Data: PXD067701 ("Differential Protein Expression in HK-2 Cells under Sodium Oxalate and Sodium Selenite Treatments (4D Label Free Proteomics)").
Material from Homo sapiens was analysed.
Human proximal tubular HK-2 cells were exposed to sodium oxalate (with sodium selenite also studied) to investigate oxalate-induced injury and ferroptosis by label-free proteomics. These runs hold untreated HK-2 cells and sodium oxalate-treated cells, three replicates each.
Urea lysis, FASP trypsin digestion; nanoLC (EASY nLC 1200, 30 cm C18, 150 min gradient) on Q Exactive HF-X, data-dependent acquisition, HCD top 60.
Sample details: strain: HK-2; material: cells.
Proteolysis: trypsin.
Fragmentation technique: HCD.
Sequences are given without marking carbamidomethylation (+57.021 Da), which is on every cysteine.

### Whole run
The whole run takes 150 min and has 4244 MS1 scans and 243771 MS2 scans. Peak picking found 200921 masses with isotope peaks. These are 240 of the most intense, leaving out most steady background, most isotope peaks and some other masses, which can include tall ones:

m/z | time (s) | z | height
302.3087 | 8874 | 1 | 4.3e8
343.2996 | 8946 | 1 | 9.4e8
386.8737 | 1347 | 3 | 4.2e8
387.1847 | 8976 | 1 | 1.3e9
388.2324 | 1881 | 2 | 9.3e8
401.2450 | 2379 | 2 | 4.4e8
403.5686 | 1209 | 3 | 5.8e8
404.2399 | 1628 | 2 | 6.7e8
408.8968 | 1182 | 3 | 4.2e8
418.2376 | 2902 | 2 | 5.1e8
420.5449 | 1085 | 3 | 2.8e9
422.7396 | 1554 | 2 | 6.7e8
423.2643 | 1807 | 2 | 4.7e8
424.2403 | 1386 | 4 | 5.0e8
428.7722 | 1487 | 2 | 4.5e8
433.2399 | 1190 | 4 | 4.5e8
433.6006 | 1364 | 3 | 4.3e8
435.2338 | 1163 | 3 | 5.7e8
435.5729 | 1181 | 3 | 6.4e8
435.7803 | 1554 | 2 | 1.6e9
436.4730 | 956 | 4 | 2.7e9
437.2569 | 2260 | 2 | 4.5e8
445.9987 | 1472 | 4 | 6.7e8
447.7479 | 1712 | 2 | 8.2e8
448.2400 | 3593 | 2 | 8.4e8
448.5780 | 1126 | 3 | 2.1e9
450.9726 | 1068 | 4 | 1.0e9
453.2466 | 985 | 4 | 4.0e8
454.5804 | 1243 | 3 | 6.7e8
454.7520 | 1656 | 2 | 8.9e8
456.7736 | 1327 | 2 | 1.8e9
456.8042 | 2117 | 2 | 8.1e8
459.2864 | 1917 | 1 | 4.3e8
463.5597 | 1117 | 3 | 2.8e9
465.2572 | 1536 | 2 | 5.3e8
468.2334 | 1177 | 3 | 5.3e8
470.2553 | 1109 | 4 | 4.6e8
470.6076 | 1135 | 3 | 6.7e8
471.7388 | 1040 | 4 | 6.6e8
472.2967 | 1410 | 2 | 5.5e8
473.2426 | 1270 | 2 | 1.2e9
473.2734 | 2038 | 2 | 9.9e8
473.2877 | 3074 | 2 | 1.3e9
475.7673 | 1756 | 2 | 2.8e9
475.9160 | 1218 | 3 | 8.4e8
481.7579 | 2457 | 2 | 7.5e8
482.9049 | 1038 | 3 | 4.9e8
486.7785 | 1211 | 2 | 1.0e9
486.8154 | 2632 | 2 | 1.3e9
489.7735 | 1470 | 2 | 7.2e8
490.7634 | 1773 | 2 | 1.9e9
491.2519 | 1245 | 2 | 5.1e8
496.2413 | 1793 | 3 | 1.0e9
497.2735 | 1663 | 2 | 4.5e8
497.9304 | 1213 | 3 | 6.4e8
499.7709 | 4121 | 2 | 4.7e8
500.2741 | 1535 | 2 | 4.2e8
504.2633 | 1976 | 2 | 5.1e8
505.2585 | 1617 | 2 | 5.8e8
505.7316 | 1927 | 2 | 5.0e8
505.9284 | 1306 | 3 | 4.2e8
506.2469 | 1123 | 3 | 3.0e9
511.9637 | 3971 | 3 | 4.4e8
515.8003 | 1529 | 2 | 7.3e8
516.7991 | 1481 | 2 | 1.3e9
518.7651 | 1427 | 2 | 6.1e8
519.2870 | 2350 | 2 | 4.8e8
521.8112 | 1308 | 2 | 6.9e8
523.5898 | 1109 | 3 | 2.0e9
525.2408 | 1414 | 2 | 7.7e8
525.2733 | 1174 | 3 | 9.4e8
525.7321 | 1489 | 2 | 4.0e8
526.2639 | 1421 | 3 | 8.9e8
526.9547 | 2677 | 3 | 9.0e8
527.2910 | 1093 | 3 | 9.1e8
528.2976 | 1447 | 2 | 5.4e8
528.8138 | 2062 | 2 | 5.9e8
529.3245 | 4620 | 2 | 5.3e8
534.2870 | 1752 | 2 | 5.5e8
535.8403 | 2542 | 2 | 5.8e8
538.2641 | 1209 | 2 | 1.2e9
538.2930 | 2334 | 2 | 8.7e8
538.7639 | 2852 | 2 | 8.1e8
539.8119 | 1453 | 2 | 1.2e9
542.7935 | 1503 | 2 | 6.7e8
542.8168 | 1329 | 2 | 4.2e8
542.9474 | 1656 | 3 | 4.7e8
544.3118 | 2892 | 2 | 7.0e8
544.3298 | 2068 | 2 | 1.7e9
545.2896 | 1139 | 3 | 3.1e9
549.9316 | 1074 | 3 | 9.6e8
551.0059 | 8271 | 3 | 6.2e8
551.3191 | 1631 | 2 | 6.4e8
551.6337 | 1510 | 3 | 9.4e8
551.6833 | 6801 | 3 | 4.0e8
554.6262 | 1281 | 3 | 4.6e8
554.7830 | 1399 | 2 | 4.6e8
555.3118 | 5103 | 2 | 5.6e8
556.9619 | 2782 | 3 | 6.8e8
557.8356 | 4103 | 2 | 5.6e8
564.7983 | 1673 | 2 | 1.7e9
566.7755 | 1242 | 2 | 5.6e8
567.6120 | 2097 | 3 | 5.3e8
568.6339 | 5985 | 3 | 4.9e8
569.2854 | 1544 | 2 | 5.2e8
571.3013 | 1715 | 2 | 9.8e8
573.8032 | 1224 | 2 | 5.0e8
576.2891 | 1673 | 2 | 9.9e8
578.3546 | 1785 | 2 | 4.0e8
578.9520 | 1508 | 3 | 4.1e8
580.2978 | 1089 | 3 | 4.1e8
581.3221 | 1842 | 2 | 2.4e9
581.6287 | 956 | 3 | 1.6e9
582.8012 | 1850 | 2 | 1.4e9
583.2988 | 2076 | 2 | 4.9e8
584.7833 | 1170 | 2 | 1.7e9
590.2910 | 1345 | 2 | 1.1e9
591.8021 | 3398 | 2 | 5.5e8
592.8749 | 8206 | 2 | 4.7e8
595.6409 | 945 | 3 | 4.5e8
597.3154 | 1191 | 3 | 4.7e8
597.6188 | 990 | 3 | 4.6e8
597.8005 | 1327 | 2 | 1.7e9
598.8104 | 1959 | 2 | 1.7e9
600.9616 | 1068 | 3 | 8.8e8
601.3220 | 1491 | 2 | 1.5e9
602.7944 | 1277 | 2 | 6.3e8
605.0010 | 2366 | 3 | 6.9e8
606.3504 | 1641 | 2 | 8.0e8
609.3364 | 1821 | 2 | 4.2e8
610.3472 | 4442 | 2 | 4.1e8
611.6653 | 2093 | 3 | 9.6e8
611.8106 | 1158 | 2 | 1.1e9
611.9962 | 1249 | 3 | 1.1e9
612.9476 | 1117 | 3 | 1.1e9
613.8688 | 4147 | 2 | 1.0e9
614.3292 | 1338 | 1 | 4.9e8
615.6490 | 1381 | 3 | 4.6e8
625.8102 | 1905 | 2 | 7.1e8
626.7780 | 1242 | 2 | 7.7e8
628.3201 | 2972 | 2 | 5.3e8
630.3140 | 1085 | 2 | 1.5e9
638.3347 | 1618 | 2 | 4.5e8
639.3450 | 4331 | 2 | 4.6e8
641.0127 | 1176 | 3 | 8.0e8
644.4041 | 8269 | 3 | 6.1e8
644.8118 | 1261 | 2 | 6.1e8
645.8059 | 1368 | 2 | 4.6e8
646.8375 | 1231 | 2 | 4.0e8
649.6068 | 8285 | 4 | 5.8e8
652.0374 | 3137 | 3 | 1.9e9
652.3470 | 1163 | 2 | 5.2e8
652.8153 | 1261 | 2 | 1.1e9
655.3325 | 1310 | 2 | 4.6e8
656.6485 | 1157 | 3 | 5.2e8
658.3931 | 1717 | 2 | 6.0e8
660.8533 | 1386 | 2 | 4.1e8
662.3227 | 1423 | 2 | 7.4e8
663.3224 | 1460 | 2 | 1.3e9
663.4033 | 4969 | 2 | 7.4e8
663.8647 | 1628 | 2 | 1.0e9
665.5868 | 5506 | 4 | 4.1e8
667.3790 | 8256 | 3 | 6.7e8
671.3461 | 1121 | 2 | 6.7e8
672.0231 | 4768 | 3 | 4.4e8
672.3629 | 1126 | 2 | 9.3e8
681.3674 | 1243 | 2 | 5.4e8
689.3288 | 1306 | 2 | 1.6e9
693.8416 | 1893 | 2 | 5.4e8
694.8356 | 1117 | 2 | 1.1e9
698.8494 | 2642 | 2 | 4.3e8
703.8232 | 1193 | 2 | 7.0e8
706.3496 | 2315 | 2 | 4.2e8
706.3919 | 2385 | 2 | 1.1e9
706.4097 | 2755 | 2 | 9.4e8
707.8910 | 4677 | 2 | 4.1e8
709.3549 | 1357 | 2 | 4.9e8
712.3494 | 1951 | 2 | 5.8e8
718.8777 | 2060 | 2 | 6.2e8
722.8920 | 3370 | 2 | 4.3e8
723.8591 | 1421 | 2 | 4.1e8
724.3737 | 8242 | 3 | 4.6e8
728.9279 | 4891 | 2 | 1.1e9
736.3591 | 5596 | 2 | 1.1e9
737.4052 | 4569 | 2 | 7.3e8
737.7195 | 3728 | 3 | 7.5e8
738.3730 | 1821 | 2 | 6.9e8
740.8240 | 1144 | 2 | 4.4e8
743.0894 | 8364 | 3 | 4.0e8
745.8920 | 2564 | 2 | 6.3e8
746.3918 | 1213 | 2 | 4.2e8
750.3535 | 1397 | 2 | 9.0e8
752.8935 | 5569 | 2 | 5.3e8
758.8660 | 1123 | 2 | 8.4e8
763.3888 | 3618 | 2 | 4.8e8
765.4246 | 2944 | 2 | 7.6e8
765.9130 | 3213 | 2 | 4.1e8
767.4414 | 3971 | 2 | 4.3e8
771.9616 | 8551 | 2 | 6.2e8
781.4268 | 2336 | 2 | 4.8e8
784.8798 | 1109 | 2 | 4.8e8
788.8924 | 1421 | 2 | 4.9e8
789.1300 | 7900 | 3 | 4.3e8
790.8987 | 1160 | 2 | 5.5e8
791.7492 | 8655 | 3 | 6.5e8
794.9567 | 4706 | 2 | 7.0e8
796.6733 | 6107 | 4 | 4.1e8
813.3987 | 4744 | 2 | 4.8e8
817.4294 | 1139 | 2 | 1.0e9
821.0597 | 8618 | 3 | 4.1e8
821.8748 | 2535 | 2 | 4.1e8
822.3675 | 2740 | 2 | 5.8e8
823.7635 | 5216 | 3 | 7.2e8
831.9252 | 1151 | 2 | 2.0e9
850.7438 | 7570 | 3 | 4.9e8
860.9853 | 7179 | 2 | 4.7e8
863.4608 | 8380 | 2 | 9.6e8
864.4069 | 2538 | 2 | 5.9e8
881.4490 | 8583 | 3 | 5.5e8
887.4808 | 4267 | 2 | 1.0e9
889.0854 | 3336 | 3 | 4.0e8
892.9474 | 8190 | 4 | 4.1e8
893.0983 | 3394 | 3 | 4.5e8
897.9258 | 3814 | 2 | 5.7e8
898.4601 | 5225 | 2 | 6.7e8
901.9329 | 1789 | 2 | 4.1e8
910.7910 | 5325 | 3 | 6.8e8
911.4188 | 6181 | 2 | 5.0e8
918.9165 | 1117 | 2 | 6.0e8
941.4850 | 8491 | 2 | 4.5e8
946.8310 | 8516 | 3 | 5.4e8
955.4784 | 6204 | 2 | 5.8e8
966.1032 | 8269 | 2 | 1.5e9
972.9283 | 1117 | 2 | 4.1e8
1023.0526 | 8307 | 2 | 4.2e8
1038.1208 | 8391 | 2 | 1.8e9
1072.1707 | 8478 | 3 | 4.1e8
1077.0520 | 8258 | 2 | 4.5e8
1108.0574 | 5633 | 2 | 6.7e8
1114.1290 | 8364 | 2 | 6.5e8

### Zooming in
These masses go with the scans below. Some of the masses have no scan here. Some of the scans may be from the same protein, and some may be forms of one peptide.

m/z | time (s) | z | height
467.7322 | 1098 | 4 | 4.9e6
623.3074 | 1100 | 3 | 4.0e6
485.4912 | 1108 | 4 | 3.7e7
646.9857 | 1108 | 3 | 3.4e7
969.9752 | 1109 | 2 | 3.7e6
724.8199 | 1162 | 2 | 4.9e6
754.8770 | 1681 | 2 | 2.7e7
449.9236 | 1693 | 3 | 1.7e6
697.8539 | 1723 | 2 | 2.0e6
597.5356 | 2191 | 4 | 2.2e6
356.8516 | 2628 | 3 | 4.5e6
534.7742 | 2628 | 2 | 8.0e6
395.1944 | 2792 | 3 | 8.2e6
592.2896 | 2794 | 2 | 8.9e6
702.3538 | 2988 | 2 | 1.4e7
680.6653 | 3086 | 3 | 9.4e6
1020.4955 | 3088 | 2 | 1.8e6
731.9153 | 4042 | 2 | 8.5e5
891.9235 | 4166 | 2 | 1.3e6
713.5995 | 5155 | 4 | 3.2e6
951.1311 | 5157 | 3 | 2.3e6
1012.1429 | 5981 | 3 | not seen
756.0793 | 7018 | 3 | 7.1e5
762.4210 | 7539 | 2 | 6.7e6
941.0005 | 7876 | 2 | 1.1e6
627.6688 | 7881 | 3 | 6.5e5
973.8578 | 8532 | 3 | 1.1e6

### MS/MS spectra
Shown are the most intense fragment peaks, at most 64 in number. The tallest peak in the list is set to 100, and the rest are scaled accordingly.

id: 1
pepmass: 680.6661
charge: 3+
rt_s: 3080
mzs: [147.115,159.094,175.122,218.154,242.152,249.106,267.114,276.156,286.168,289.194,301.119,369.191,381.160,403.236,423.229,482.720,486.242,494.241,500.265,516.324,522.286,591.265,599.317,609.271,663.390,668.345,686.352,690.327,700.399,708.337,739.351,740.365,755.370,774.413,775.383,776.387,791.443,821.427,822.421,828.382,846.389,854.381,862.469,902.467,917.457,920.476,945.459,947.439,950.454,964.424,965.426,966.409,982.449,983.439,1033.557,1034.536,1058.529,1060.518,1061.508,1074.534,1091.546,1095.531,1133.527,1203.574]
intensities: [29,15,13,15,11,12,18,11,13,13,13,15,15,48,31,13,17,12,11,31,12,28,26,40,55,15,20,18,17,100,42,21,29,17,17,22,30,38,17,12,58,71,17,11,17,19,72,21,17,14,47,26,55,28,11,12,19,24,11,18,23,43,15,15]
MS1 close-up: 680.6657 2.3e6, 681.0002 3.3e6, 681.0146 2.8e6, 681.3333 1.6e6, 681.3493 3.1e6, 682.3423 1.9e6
Interpretation: KEGGGGISCVLQDGCVFEK - secure, 99%
From: Oxygen-dependent coproporphyrinogen-III oxidase, mitochondrial (CPOX, P36551)
Fragment annotation:
y1: 147.115
y2: 276.156
QDG internal: 301.119
y3: 423.229
y8-H2O^2+: 482.720
b6: 486.242
b7: 599.317
b8-H2O: 668.345
b8: 686.352
y6: 739.351
b9-H2O: 828.382
b9: 846.389
y7: 854.381
a10: 917.457
b10: 945.459
b18^2+: 947.439
y8-H2O: 964.424
y8-NH3: 965.426
y8: 982.449
b11: 1058.529
y9: 1095.531

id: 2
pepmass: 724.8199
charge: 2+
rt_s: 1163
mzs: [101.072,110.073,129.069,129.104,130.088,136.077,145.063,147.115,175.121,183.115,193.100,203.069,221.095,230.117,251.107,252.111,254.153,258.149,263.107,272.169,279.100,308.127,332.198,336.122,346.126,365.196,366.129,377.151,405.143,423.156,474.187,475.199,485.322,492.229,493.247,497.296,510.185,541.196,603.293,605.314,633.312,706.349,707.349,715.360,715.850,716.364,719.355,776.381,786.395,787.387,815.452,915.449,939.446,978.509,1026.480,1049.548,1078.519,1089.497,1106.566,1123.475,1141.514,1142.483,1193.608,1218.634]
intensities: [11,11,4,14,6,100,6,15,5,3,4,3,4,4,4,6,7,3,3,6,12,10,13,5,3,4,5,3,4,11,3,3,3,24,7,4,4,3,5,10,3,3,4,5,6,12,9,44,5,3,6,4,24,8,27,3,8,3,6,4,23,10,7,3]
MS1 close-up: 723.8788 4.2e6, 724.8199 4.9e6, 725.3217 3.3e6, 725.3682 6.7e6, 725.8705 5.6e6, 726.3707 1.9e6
Interpretation: SGYDSYGNICGQK - secure, 99%
From: Choline transporter-like protein 1 (SLC44A1, Q8WWI5)
Fragment annotation:
immonium Q: 101.072
y1-H2O: 129.104
y1-NH3: 130.088
immonium Y: 136.077
b2: 145.063
y1: 147.115
GY-CO internal: 193.100
DS internal: 203.069
GY internal: 221.095
SY internal: 251.107
y2-NH3: 258.149
YD internal: 279.100
b3: 308.127
y3: 332.198
GYD internal: 336.122
b4-H2O: 405.143
b4: 423.156
y4-NH3: 475.199
y4: 492.229
b5: 510.185
y5: 605.314
y6: 719.355
y7: 776.381
y8: 939.446
y9: 1026.480
y10: 1141.514

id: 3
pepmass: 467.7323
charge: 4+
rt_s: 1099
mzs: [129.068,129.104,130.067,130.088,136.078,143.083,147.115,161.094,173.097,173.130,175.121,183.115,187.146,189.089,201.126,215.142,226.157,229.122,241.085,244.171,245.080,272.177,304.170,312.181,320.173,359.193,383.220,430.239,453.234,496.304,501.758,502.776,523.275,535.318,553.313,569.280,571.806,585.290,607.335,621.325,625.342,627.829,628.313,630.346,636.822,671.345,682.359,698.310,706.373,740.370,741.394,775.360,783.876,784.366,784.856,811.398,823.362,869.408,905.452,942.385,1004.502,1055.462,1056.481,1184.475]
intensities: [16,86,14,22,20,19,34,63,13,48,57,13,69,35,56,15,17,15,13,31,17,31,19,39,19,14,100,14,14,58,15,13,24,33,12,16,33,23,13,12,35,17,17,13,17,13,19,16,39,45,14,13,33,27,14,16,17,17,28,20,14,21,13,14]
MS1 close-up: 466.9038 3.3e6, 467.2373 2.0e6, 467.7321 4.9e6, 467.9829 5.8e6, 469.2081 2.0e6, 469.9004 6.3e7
Interpretation: TSLGRPEEEEDELAHR - secure, 99%
From: Oxygen-dependent coproporphyrinogen-III oxidase, mitochondrial (CPOX, P36551)
Fragment annotation:
a2: 161.094
y1: 175.121
b2: 189.089
y5-H2O^2+: 304.170
y2: 312.181
b4: 359.193
y3: 383.220
y4: 496.304
y5-H2O: 607.335
y5: 625.342
y6: 740.370
b7: 741.394
y13-NH3^2+: 775.360
y13^2+: 783.876
y7: 869.408

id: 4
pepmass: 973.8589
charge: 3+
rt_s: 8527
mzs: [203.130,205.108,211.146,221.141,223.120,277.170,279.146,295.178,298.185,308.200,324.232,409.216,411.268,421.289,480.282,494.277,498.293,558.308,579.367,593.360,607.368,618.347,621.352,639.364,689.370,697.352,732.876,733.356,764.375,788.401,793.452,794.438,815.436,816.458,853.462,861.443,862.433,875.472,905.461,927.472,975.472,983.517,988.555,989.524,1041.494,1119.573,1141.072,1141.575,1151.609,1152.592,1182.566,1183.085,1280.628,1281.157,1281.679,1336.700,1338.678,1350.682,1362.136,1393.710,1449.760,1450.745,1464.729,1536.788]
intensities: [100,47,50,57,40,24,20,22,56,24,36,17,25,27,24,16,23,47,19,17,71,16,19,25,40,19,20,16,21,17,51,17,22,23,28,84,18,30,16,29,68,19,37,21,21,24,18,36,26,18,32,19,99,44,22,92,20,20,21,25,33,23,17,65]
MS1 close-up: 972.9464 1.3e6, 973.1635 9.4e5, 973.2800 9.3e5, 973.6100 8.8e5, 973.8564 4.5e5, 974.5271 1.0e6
Interpretation: VSEPLLWELFLQAGPVVNTHMPK(+43.01)DR - uncertain, 40%
From: Splicing factor 3B subunit 4 (SF3B4, Q15427), if the peptide is right
Fragment annotation:
y4: 558.308
b6-H2O: 621.352
b6: 639.364
y12^2+: 697.352
y13^2+: 732.876
y14-NH3^2+: 788.401
y17^2+: 983.517
y8: 1041.494
y19^2+: 1141.072
y19^2+ isotope: 1141.575
y11: 1336.700
y12: 1393.710
y13: 1464.729

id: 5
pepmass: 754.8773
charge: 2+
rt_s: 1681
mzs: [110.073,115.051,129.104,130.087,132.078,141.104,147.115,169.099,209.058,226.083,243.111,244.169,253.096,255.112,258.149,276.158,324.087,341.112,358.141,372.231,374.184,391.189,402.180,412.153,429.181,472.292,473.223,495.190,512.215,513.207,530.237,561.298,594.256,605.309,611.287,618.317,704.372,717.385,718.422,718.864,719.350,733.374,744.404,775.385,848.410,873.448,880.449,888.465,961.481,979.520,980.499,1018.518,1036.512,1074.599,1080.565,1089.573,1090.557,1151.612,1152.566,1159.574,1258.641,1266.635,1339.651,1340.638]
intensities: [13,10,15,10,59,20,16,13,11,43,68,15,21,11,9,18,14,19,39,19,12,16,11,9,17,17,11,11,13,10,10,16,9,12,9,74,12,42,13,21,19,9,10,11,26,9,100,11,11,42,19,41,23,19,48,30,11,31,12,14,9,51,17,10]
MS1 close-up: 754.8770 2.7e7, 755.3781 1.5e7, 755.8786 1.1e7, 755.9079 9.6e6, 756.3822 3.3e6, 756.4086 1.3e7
Interpretation: NQDATVYVGGLDEK - secure, 99%
From: Splicing factor 3B subunit 4 (SF3B4, Q15427)
Fragment annotation:
GG internal: 115.051
y1-H2O: 129.104
y1-NH3: 130.087
y1: 147.115
b2-NH3: 226.083
b2: 243.111
y2-H2O: 258.149
y2: 276.158
b3-NH3: 341.112
b3: 358.141
y3: 391.189
b4-NH3: 412.153
b4: 429.181
b5-H2O: 512.215
b5-NH3: 513.207
b5: 530.237
y5: 561.298
b6-H2O: 611.287
y6: 618.317
y7: 717.385
y8: 880.449
y9: 979.520
y10: 1080.565
y11: 1151.612
y12: 1266.635

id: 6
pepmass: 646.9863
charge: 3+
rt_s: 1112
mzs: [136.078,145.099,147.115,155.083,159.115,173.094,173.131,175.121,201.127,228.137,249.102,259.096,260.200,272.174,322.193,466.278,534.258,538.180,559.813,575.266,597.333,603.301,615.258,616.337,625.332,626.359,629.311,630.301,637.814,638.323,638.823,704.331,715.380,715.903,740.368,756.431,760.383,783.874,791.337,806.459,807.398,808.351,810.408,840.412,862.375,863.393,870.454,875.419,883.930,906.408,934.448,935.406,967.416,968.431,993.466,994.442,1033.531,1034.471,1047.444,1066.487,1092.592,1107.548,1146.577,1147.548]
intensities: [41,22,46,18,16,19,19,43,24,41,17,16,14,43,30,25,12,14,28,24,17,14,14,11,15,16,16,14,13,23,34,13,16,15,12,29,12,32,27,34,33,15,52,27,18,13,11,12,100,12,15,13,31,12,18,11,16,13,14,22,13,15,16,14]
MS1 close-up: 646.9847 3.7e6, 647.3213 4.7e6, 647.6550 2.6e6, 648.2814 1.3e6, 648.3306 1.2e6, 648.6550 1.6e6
Against scan 3, the neutral mass is about 71.04 Da heavier. Shared peaks include scan 3's y1, y6 and y13^2+.
Interpretation: ATSLGRPEEEEDELAHR - probable, 90%
From: Oxygen-dependent coproporphyrinogen-III oxidase, mitochondrial (CPOX, P36551)
Fragment annotation:
a2: 145.099
b2-H2O: 155.083
b2: 173.094
y1: 175.121
LAH internal: 322.193
y6: 740.368
y13^2+: 783.874
y14^2+: 840.412
y15-NH3^2+: 875.419
y15^2+: 883.930
y16^2+: 934.448

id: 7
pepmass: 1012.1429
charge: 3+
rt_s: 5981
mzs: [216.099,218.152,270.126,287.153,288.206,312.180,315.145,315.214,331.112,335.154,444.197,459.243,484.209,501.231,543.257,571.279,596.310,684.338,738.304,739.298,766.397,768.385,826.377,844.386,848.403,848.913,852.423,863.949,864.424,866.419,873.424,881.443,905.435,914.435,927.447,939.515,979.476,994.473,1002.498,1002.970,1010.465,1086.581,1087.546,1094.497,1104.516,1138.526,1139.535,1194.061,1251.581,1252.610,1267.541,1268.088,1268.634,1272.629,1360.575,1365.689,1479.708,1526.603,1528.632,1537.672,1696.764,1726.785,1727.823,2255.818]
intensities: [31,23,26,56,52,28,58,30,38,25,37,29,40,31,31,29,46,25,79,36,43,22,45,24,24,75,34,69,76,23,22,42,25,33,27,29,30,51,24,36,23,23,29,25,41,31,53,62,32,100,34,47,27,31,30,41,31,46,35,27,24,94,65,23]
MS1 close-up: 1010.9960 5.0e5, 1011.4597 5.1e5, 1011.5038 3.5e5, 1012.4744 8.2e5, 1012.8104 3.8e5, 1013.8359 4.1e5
Interpretation: QWWFGGGCDLTPTYLNQEDAVHFHR - secure, 99%
From: Oxygen-dependent coproporphyrinogen-III oxidase, mitochondrial (CPOX, P36551)
Fragment annotation:
a2: 287.153
y2: 312.180
b2: 315.145
y3: 459.243
b3: 501.231
y4: 596.310
y6: 766.397
y7-NH3: 864.424
y7: 881.443
y15-H2O^2+: 905.435
y15^2+: 914.435
y8: 1010.465
y9: 1138.526
y21^2+: 1194.061
y11: 1365.689

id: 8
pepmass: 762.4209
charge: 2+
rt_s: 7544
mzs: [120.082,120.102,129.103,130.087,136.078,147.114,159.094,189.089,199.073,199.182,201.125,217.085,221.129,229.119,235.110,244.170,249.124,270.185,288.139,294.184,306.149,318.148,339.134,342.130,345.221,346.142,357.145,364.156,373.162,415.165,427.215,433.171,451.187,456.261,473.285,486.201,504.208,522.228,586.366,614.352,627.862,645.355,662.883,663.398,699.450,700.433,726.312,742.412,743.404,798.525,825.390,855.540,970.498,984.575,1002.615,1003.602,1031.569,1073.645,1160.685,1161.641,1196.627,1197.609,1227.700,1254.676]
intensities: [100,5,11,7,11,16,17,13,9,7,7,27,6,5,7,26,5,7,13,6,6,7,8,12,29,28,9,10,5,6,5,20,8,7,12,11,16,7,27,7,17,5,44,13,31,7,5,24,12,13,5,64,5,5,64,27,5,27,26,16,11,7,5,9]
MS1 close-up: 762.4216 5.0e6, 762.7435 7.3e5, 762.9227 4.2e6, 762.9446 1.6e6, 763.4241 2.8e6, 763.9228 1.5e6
Interpretation: DTFSAFGVILQTPK - secure, 99%
From: Splicing factor 3B subunit 4 (SF3B4, Q15427)
Fragment annotation:
immonium F: 120.082
y1-H2O: 129.103
y1-NH3: 130.087
y1: 147.114
a2: 189.089
b2-H2O: 199.073
b2: 217.085
FS internal: 235.110
y2: 244.170
GVI internal: 270.185
FSA-H2O internal: 288.139
FSA internal: 306.149
y3: 345.221
b3-H2O: 346.142
b3: 364.156
b4-H2O: 433.171
b4: 451.187
y4: 473.285
b5-H2O: 504.208
b5: 522.228
y5: 586.366
y6: 699.450
b7: 726.312
y7: 798.525
b8: 825.390
y8: 855.540
y9: 1002.615
y10: 1073.645
y11: 1160.685

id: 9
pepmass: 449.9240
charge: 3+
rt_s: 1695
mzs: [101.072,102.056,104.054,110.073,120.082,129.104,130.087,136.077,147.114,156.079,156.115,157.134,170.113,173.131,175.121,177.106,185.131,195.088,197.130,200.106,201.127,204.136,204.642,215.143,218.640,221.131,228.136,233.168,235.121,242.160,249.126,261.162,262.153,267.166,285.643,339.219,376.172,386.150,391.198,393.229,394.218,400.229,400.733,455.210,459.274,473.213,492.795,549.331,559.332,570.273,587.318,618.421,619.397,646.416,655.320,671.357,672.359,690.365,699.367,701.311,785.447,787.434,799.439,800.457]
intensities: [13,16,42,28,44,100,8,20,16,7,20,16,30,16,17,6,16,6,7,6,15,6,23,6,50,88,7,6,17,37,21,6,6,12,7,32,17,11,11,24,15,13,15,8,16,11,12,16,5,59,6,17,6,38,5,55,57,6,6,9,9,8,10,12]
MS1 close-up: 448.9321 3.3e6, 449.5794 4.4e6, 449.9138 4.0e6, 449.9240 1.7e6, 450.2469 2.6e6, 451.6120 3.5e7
Interpretation: SLPHVINPVESR - uncertain, 45%
From: GPI-anchor transamidase component PIGS (PIGS, Q96S52), if the peptide is right
Fragment annotation:
immonium E: 102.056
immonium H: 110.073
a2: 173.131
y1: 175.121
b2: 201.127
y2: 262.153
y3: 391.198
y5: 587.318

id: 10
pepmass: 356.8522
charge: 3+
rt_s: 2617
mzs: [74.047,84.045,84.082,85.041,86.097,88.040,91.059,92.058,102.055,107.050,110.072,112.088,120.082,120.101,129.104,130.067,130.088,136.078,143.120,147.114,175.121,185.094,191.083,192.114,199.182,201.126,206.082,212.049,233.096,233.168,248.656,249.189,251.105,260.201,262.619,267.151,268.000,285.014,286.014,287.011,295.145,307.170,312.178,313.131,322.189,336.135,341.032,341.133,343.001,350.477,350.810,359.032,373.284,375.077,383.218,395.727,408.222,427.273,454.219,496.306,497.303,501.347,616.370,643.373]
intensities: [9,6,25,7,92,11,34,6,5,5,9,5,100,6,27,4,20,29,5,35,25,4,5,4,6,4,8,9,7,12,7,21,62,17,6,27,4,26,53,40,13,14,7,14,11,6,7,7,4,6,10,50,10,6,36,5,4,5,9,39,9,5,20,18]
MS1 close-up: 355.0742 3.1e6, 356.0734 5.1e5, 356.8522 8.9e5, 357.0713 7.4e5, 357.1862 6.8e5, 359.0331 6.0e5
Interpretation: DYFFIAHR - secure, 99%
From: Oxygen-dependent coproporphyrinogen-III oxidase, mitochondrial (CPOX, P36551)
Fragment annotation:
immonium L/I: 86.097
a1: 88.040
immonium H: 110.072
immonium R-NH3: 112.088
immonium F: 120.082
immonium Y: 136.078
y1: 175.121
y3^2+: 192.114
y4^2+: 248.656
a2: 251.105
FF-CO internal: 267.151
FF internal: 295.145
y2: 312.178
y5^2+: 322.189
y3: 383.218
y6^2+: 395.727
y4: 496.306
y5: 643.373

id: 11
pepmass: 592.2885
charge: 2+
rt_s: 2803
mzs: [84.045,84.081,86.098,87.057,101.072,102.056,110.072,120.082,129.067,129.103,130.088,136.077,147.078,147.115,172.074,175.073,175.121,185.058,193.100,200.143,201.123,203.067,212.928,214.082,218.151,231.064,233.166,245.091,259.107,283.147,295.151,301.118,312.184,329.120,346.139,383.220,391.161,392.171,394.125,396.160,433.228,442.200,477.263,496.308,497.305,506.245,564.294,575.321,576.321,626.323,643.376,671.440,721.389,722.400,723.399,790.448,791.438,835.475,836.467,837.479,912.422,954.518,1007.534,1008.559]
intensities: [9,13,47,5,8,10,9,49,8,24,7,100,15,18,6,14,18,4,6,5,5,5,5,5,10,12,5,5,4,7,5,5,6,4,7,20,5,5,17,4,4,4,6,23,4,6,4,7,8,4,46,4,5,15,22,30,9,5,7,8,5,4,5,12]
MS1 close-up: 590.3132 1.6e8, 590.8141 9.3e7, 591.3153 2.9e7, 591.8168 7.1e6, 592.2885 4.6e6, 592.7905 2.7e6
Relative to scan 10, this peptide measures about 115.03 Da heavier. The peaks in common include that scan's y1, y2, y3, y4 and y5.
Interpretation: DDYFFIAHR - secure, 99%
From: Oxygen-dependent coproporphyrinogen-III oxidase, mitochondrial (CPOX, P36551)
Fragment annotation:
immonium L/I: 86.098
immonium H: 110.072
immonium F: 120.082
immonium Y: 136.077
y1: 175.121
a2: 203.067
b2: 231.064
y2-NH3: 295.151
y2: 312.184
y3: 383.220
b3: 394.125
y7^2+: 477.263
y4: 496.308
y5: 643.376
y6: 790.448

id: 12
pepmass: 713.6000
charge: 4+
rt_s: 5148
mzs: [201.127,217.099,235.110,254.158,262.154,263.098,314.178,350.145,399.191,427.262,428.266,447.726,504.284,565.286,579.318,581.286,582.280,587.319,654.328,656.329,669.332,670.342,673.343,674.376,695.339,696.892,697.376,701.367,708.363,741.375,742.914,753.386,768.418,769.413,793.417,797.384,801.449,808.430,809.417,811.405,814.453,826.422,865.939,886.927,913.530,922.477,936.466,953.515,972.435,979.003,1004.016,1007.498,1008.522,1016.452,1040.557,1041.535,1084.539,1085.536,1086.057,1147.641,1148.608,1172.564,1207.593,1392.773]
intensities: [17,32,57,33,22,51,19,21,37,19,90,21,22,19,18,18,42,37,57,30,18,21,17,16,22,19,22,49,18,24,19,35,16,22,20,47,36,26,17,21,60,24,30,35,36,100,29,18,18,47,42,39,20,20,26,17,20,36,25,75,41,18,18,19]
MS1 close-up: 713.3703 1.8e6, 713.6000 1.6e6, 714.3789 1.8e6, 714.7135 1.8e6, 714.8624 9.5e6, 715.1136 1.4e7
Interpretation: FDSASSSYYLDMHSLPHVINPVESR - secure, 99%
From: GPI-anchor transamidase component PIGS (PIGS, Q96S52)
Fragment annotation:
a2: 235.110
y2: 262.154
b2: 263.098
y5: 587.319
y12^2+: 674.376
y6: 701.367
y13^2+: 742.914
y14^2+: 808.430
y7: 814.453
y15^2+: 865.939
y8: 913.530
y16^2+: 922.477
y17^2+: 1004.016
y18^2+: 1085.536
y10: 1147.641
y20^2+: 1172.564
y21-NH3^2+: 1207.593

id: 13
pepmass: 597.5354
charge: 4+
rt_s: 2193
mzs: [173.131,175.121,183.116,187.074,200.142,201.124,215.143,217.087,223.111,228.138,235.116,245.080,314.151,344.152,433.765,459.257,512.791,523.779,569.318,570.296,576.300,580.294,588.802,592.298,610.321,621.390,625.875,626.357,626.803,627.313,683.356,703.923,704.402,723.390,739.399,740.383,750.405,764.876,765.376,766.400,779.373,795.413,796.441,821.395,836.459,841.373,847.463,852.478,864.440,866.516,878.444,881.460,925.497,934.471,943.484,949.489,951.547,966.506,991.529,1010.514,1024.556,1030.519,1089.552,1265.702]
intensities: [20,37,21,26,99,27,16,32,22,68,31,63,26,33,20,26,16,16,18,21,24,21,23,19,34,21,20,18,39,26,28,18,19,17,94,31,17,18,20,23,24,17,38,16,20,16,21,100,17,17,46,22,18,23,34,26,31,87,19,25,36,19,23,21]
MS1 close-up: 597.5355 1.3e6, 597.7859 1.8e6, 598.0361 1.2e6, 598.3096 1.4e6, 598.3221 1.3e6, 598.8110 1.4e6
Interpretation: GGGCDLTPTYLNQEDAVHFHR - outside chance, 30%
From: Oxygen-dependent coproporphyrinogen-III oxidase, mitochondrial (CPOX, P36551), if the peptide is right
Fragment annotation:
y1: 175.121
y10^2+: 626.803
y12^2+: 764.876
y12^2+ isotope: 765.376
y6: 766.400

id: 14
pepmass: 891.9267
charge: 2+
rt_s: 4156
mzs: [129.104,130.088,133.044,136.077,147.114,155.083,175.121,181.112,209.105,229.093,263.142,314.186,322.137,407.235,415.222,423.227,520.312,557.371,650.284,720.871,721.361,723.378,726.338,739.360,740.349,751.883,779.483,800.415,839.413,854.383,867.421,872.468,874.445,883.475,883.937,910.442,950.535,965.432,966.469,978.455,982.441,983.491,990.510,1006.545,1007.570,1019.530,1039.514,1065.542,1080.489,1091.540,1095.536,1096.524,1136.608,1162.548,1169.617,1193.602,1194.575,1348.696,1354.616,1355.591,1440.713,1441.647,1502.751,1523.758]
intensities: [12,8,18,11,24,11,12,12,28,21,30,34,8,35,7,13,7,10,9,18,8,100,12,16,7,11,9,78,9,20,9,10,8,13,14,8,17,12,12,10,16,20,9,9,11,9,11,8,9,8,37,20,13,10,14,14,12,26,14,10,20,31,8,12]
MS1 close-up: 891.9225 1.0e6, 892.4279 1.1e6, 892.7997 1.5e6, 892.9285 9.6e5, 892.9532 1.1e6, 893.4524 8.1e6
Compared with scan 1, this peptide measures about 257.14 Da lighter. Shared peaks include that scan's y1, y3, y7 and y8.
Interpretation: GGGGISCVLQDGCVFEK - probable, 90%
From: Oxygen-dependent coproporphyrinogen-III oxidase, mitochondrial (CPOX, P36551)
Fragment annotation:
y1-H2O: 129.104
y1-NH3: 130.088
immonium C(cam): 133.044
y1: 147.114
b4: 229.093
y3: 423.227
y7: 854.383
y8: 982.441
y10: 1194.575
y11: 1354.616
y12: 1441.647

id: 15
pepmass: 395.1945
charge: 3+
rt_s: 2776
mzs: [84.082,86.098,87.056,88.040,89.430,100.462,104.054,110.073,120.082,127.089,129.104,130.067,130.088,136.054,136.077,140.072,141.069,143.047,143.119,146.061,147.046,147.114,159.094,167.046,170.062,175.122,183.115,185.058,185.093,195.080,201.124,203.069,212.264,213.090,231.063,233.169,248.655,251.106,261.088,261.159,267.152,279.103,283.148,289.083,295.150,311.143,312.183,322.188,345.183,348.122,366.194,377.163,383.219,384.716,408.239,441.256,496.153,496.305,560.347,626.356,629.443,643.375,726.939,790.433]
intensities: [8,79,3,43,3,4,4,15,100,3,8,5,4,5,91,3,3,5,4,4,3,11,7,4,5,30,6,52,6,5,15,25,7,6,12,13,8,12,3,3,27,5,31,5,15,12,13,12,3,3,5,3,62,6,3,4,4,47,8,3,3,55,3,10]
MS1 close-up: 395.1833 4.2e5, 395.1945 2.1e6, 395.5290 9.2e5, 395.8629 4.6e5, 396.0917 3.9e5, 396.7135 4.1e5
The same neutral mass as scan 11, in a different charge state and at about the same time. The peaks in common include that scan's b2, y1, y2, y3, y4, y5 and y6.
Interpretation: DDYFFIAHR - secure, 99%
From: Oxygen-dependent coproporphyrinogen-III oxidase, mitochondrial (CPOX, P36551)
Fragment annotation:
immonium L/I: 86.098
a1: 88.040
immonium H: 110.073
immonium F: 120.082
immonium Y: 136.077
y1: 175.122
a2: 203.069
b2: 231.063
y4^2+: 248.655
DY-CO internal: 251.106
DY internal: 279.103
YF-CO internal: 283.148
y2-NH3: 295.150
YF internal: 311.143
y2: 312.183
y5^2+: 322.188
y3-NH3: 366.194
y3: 383.219
y4: 496.305
y5-NH3: 626.356
y5: 643.375
y6: 790.433

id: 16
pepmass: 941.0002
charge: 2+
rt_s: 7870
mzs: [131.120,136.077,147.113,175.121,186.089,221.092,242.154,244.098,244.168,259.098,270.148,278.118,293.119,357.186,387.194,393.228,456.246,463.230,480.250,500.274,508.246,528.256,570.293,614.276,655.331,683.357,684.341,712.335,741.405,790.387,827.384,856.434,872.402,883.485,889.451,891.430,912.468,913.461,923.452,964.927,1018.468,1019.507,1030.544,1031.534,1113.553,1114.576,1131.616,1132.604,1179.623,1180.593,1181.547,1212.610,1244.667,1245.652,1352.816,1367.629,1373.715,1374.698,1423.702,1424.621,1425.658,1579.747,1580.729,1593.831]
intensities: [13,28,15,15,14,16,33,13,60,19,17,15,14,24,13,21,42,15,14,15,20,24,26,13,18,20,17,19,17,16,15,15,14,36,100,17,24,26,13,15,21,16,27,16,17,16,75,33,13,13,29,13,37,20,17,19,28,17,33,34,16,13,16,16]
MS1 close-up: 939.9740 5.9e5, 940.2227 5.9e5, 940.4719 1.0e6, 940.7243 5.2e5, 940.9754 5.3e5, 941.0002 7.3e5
Interpretation: SSLGYEITFSLLNPDPK - secure, 99%
From: GPI-anchor transamidase component PIGS (PIGS, Q96S52)
Fragment annotation:
immonium Y: 136.077
y1: 147.113
y2: 244.168
b3-H2O: 270.148
y4: 456.246
a5: 480.250
b5: 508.246
y5: 570.293
y8: 883.485
y9: 1030.544
y10-NH3: 1114.576
y10: 1131.616
b11-H2O: 1180.593
y11: 1244.667
y12: 1373.715
y14: 1593.831

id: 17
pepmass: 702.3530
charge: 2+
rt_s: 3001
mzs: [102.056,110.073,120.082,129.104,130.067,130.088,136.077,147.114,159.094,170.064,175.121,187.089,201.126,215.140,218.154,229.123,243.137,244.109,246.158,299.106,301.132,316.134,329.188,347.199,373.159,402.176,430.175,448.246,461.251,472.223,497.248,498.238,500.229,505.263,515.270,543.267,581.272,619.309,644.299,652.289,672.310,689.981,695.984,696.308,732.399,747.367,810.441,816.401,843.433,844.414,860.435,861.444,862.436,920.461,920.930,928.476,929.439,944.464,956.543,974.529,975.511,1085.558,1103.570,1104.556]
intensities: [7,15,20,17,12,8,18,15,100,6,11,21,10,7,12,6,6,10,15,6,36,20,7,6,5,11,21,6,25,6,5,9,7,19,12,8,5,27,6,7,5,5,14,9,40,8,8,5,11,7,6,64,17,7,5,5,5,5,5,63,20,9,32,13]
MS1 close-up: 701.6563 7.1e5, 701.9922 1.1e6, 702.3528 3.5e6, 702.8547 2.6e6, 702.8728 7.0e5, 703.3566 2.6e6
Interpretation: GGWELELNGTEAK - secure, 99%
From: Complement component 1 Q subcomponent-binding protein, mitochondrial (C1QBP, Q07021)
Fragment annotation:
immonium E: 102.056
y1-H2O: 129.104
y1-NH3: 130.088
y1: 147.114
immonium W: 159.094
y2-NH3: 201.126
EL-CO internal: 215.140
y2: 218.154
EL internal: 243.137
GW internal: 244.109
b3: 301.132
WE internal: 316.134
y3-H2O: 329.188
y3: 347.199
b4: 430.175
y4: 448.246
y5: 505.263
a5: 515.270
b5: 543.267
y6: 619.309
b6: 672.310
y7: 732.399
y8-H2O: 843.433
y8-NH3: 844.414
y8: 861.444
y9: 974.529
y10-H2O: 1085.558
y10: 1103.570

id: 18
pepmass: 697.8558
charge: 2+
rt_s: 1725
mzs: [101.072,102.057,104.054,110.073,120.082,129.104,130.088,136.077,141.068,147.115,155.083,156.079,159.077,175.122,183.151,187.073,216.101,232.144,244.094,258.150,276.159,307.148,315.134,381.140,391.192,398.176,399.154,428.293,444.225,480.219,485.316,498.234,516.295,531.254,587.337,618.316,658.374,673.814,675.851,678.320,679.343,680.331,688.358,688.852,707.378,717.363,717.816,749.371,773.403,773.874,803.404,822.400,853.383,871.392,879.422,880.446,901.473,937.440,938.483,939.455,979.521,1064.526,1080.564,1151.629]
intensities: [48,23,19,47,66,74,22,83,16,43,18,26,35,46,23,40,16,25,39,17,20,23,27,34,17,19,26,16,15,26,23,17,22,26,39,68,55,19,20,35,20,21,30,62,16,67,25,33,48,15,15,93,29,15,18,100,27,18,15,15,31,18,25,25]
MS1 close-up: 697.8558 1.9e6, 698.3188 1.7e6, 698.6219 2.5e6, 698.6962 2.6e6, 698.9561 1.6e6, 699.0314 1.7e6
Relative to scan 5, this peptide measures about 114.04 Da lighter. The peaks in common include scan 5's y1, y2, y3, y6, y8, y9, y10 and y11. Shifted by that mass: that scan's b3 to 244.094 (b2 here), b4 to 315.134 (b3 here).
Interpretation: QDATVYVGGLDEK - secure, 99%
From: Splicing factor 3B subunit 4 (SF3B4, Q15427)
Fragment annotation:
a1: 101.072
immonium E: 102.057
y1-H2O: 129.104
y1-NH3: 130.088
immonium Y: 136.077
y1: 147.115
a2: 216.101
b2: 244.094
y2-H2O: 258.150
y2: 276.159
b3: 315.134
y3: 391.192
b4-H2O: 398.176
b4-NH3: 399.154
b5-NH3: 498.234
y6: 618.316
b6: 678.320
precursor-H2O^2+: 688.852
y8: 880.446
y9: 979.521
y10: 1080.564
y11: 1151.629

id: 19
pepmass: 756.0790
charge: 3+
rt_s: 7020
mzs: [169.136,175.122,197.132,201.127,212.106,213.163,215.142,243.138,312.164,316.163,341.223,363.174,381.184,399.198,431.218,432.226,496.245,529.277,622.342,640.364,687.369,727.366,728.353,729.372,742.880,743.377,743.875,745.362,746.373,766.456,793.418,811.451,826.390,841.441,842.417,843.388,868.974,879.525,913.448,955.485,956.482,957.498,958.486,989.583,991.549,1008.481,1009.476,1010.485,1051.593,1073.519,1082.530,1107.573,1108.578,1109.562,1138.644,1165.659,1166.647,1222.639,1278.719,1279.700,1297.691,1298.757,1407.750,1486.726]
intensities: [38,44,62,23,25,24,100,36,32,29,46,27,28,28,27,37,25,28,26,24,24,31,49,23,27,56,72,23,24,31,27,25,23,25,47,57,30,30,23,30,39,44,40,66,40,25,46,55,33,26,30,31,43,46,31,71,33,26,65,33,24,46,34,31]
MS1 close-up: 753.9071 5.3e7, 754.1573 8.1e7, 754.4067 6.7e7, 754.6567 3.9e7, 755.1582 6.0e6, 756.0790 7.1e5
Interpretation: ELSSIDTLEINGDIHLLEVR - probable, 90%
From: Galectin-8 (LGALS8, O00214)
Fragment annotation:
y1: 175.122
a2: 215.142
b2: 243.138
b7-H2O: 728.353
y6: 766.456
y14^2+: 811.451
b8-H2O: 841.441
y15^2+: 868.974
y7: 879.525
y9: 1051.593
y11: 1278.719
y12: 1407.750

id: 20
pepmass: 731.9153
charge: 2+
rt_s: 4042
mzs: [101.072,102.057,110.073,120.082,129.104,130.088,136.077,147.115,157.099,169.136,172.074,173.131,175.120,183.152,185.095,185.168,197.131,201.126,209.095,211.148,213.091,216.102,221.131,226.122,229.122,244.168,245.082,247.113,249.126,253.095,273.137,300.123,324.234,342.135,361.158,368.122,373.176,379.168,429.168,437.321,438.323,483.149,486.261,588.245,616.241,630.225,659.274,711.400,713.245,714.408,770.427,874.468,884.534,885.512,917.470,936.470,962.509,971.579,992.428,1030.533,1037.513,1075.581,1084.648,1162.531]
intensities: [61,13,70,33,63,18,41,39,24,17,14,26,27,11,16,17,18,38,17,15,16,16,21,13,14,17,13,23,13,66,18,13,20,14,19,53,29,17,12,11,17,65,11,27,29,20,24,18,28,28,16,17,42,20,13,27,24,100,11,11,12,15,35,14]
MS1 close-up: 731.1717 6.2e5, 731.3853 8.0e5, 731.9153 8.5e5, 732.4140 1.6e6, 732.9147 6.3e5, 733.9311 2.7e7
Interpretation: YSQISGLNALQLR - uncertain, 55%
From: GPI-anchor transamidase component PIGS (PIGS, Q96S52), if the peptide is right
Fragment annotation:
immonium Q: 101.072
immonium Y: 136.077
y1: 175.120
b3-H2O: 361.158
b3: 379.168
y8: 884.534
y9: 971.579
b10-NH3: 1030.533
y10: 1084.648

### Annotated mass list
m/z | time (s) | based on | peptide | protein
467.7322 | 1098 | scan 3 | TSLGRPEEEEDELAHR | CPOX
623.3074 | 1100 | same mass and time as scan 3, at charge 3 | TSLGRPEEEEDELAHR | CPOX
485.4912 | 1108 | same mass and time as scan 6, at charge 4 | ATSLGRPEEEEDELAHR | CPOX
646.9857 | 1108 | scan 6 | ATSLGRPEEEEDELAHR | CPOX
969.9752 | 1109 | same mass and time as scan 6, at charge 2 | ATSLGRPEEEEDELAHR | CPOX
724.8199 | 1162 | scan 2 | SGYDSYGNICGQK | SLC44A1
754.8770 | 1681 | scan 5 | NQDATVYVGGLDEK | SF3B4
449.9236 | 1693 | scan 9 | SLPHVINPVESR (only a guess) | PIGS, if the peptide is right
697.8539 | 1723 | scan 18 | QDATVYVGGLDEK | SF3B4
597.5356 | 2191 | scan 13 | GGGCDLTPTYLNQEDAVHFHR (only a guess) | CPOX, if the peptide is right
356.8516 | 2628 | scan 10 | DYFFIAHR | CPOX
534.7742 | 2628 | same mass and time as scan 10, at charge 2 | DYFFIAHR | CPOX
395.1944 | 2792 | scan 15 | DDYFFIAHR | CPOX
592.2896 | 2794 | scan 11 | DDYFFIAHR | CPOX
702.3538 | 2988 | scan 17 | GGWELELNGTEAK | C1QBP
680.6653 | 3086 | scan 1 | KEGGGGISCVLQDGCVFEK | CPOX
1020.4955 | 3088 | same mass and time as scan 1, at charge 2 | KEGGGGISCVLQDGCVFEK | CPOX
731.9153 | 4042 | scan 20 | YSQISGLNALQLR (uncertain) | PIGS, if the peptide is right
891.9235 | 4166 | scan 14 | GGGGISCVLQDGCVFEK | CPOX
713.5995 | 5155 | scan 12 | FDSASSSYYLDMHSLPHVINPVESR | PIGS
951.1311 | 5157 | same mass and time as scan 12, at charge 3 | FDSASSSYYLDMHSLPHVINPVESR | PIGS
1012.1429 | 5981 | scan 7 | QWWFGGGCDLTPTYLNQEDAVHFHR | CPOX
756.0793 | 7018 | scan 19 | ELSSIDTLEINGDIHLLEVR | LGALS8
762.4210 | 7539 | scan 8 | DTFSAFGVILQTPK | SF3B4
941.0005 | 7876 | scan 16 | SSLGYEITFSLLNPDPK | PIGS
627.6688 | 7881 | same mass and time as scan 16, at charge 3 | SSLGYEITFSLLNPDPK | PIGS
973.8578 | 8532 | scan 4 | VSEPLLWELFLQAGPVVNTHMPK(+43.01)DR (only a guess) | SF3B4, if the peptide is right

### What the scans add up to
- Scans 1, 3, 6, 7, 10, 11, 14 and 15: 7 peptides of Oxygen-dependent coproporphyrinogen-III oxidase, mitochondrial (CPOX, P36551). These scans cover residues 110-126, 184-202, 274-298 and 320-328 of its 454 residues. Scan 13 may belong here too.
- Scans 5, 8 and 18: 3 peptides of Splicing factor 3B subunit 4 (SF3B4, Q15427). These scans cover residues 10-23 and 118-131 of its 424 residues. Scan 4 may belong here too.
- Scans 12 and 16: 2 peptides of GPI-anchor transamidase component PIGS (PIGS, Q96S52). These scans cover residues 223-239 and 286-310 of its 555 residues. Scans 9 and 20 may belong here too.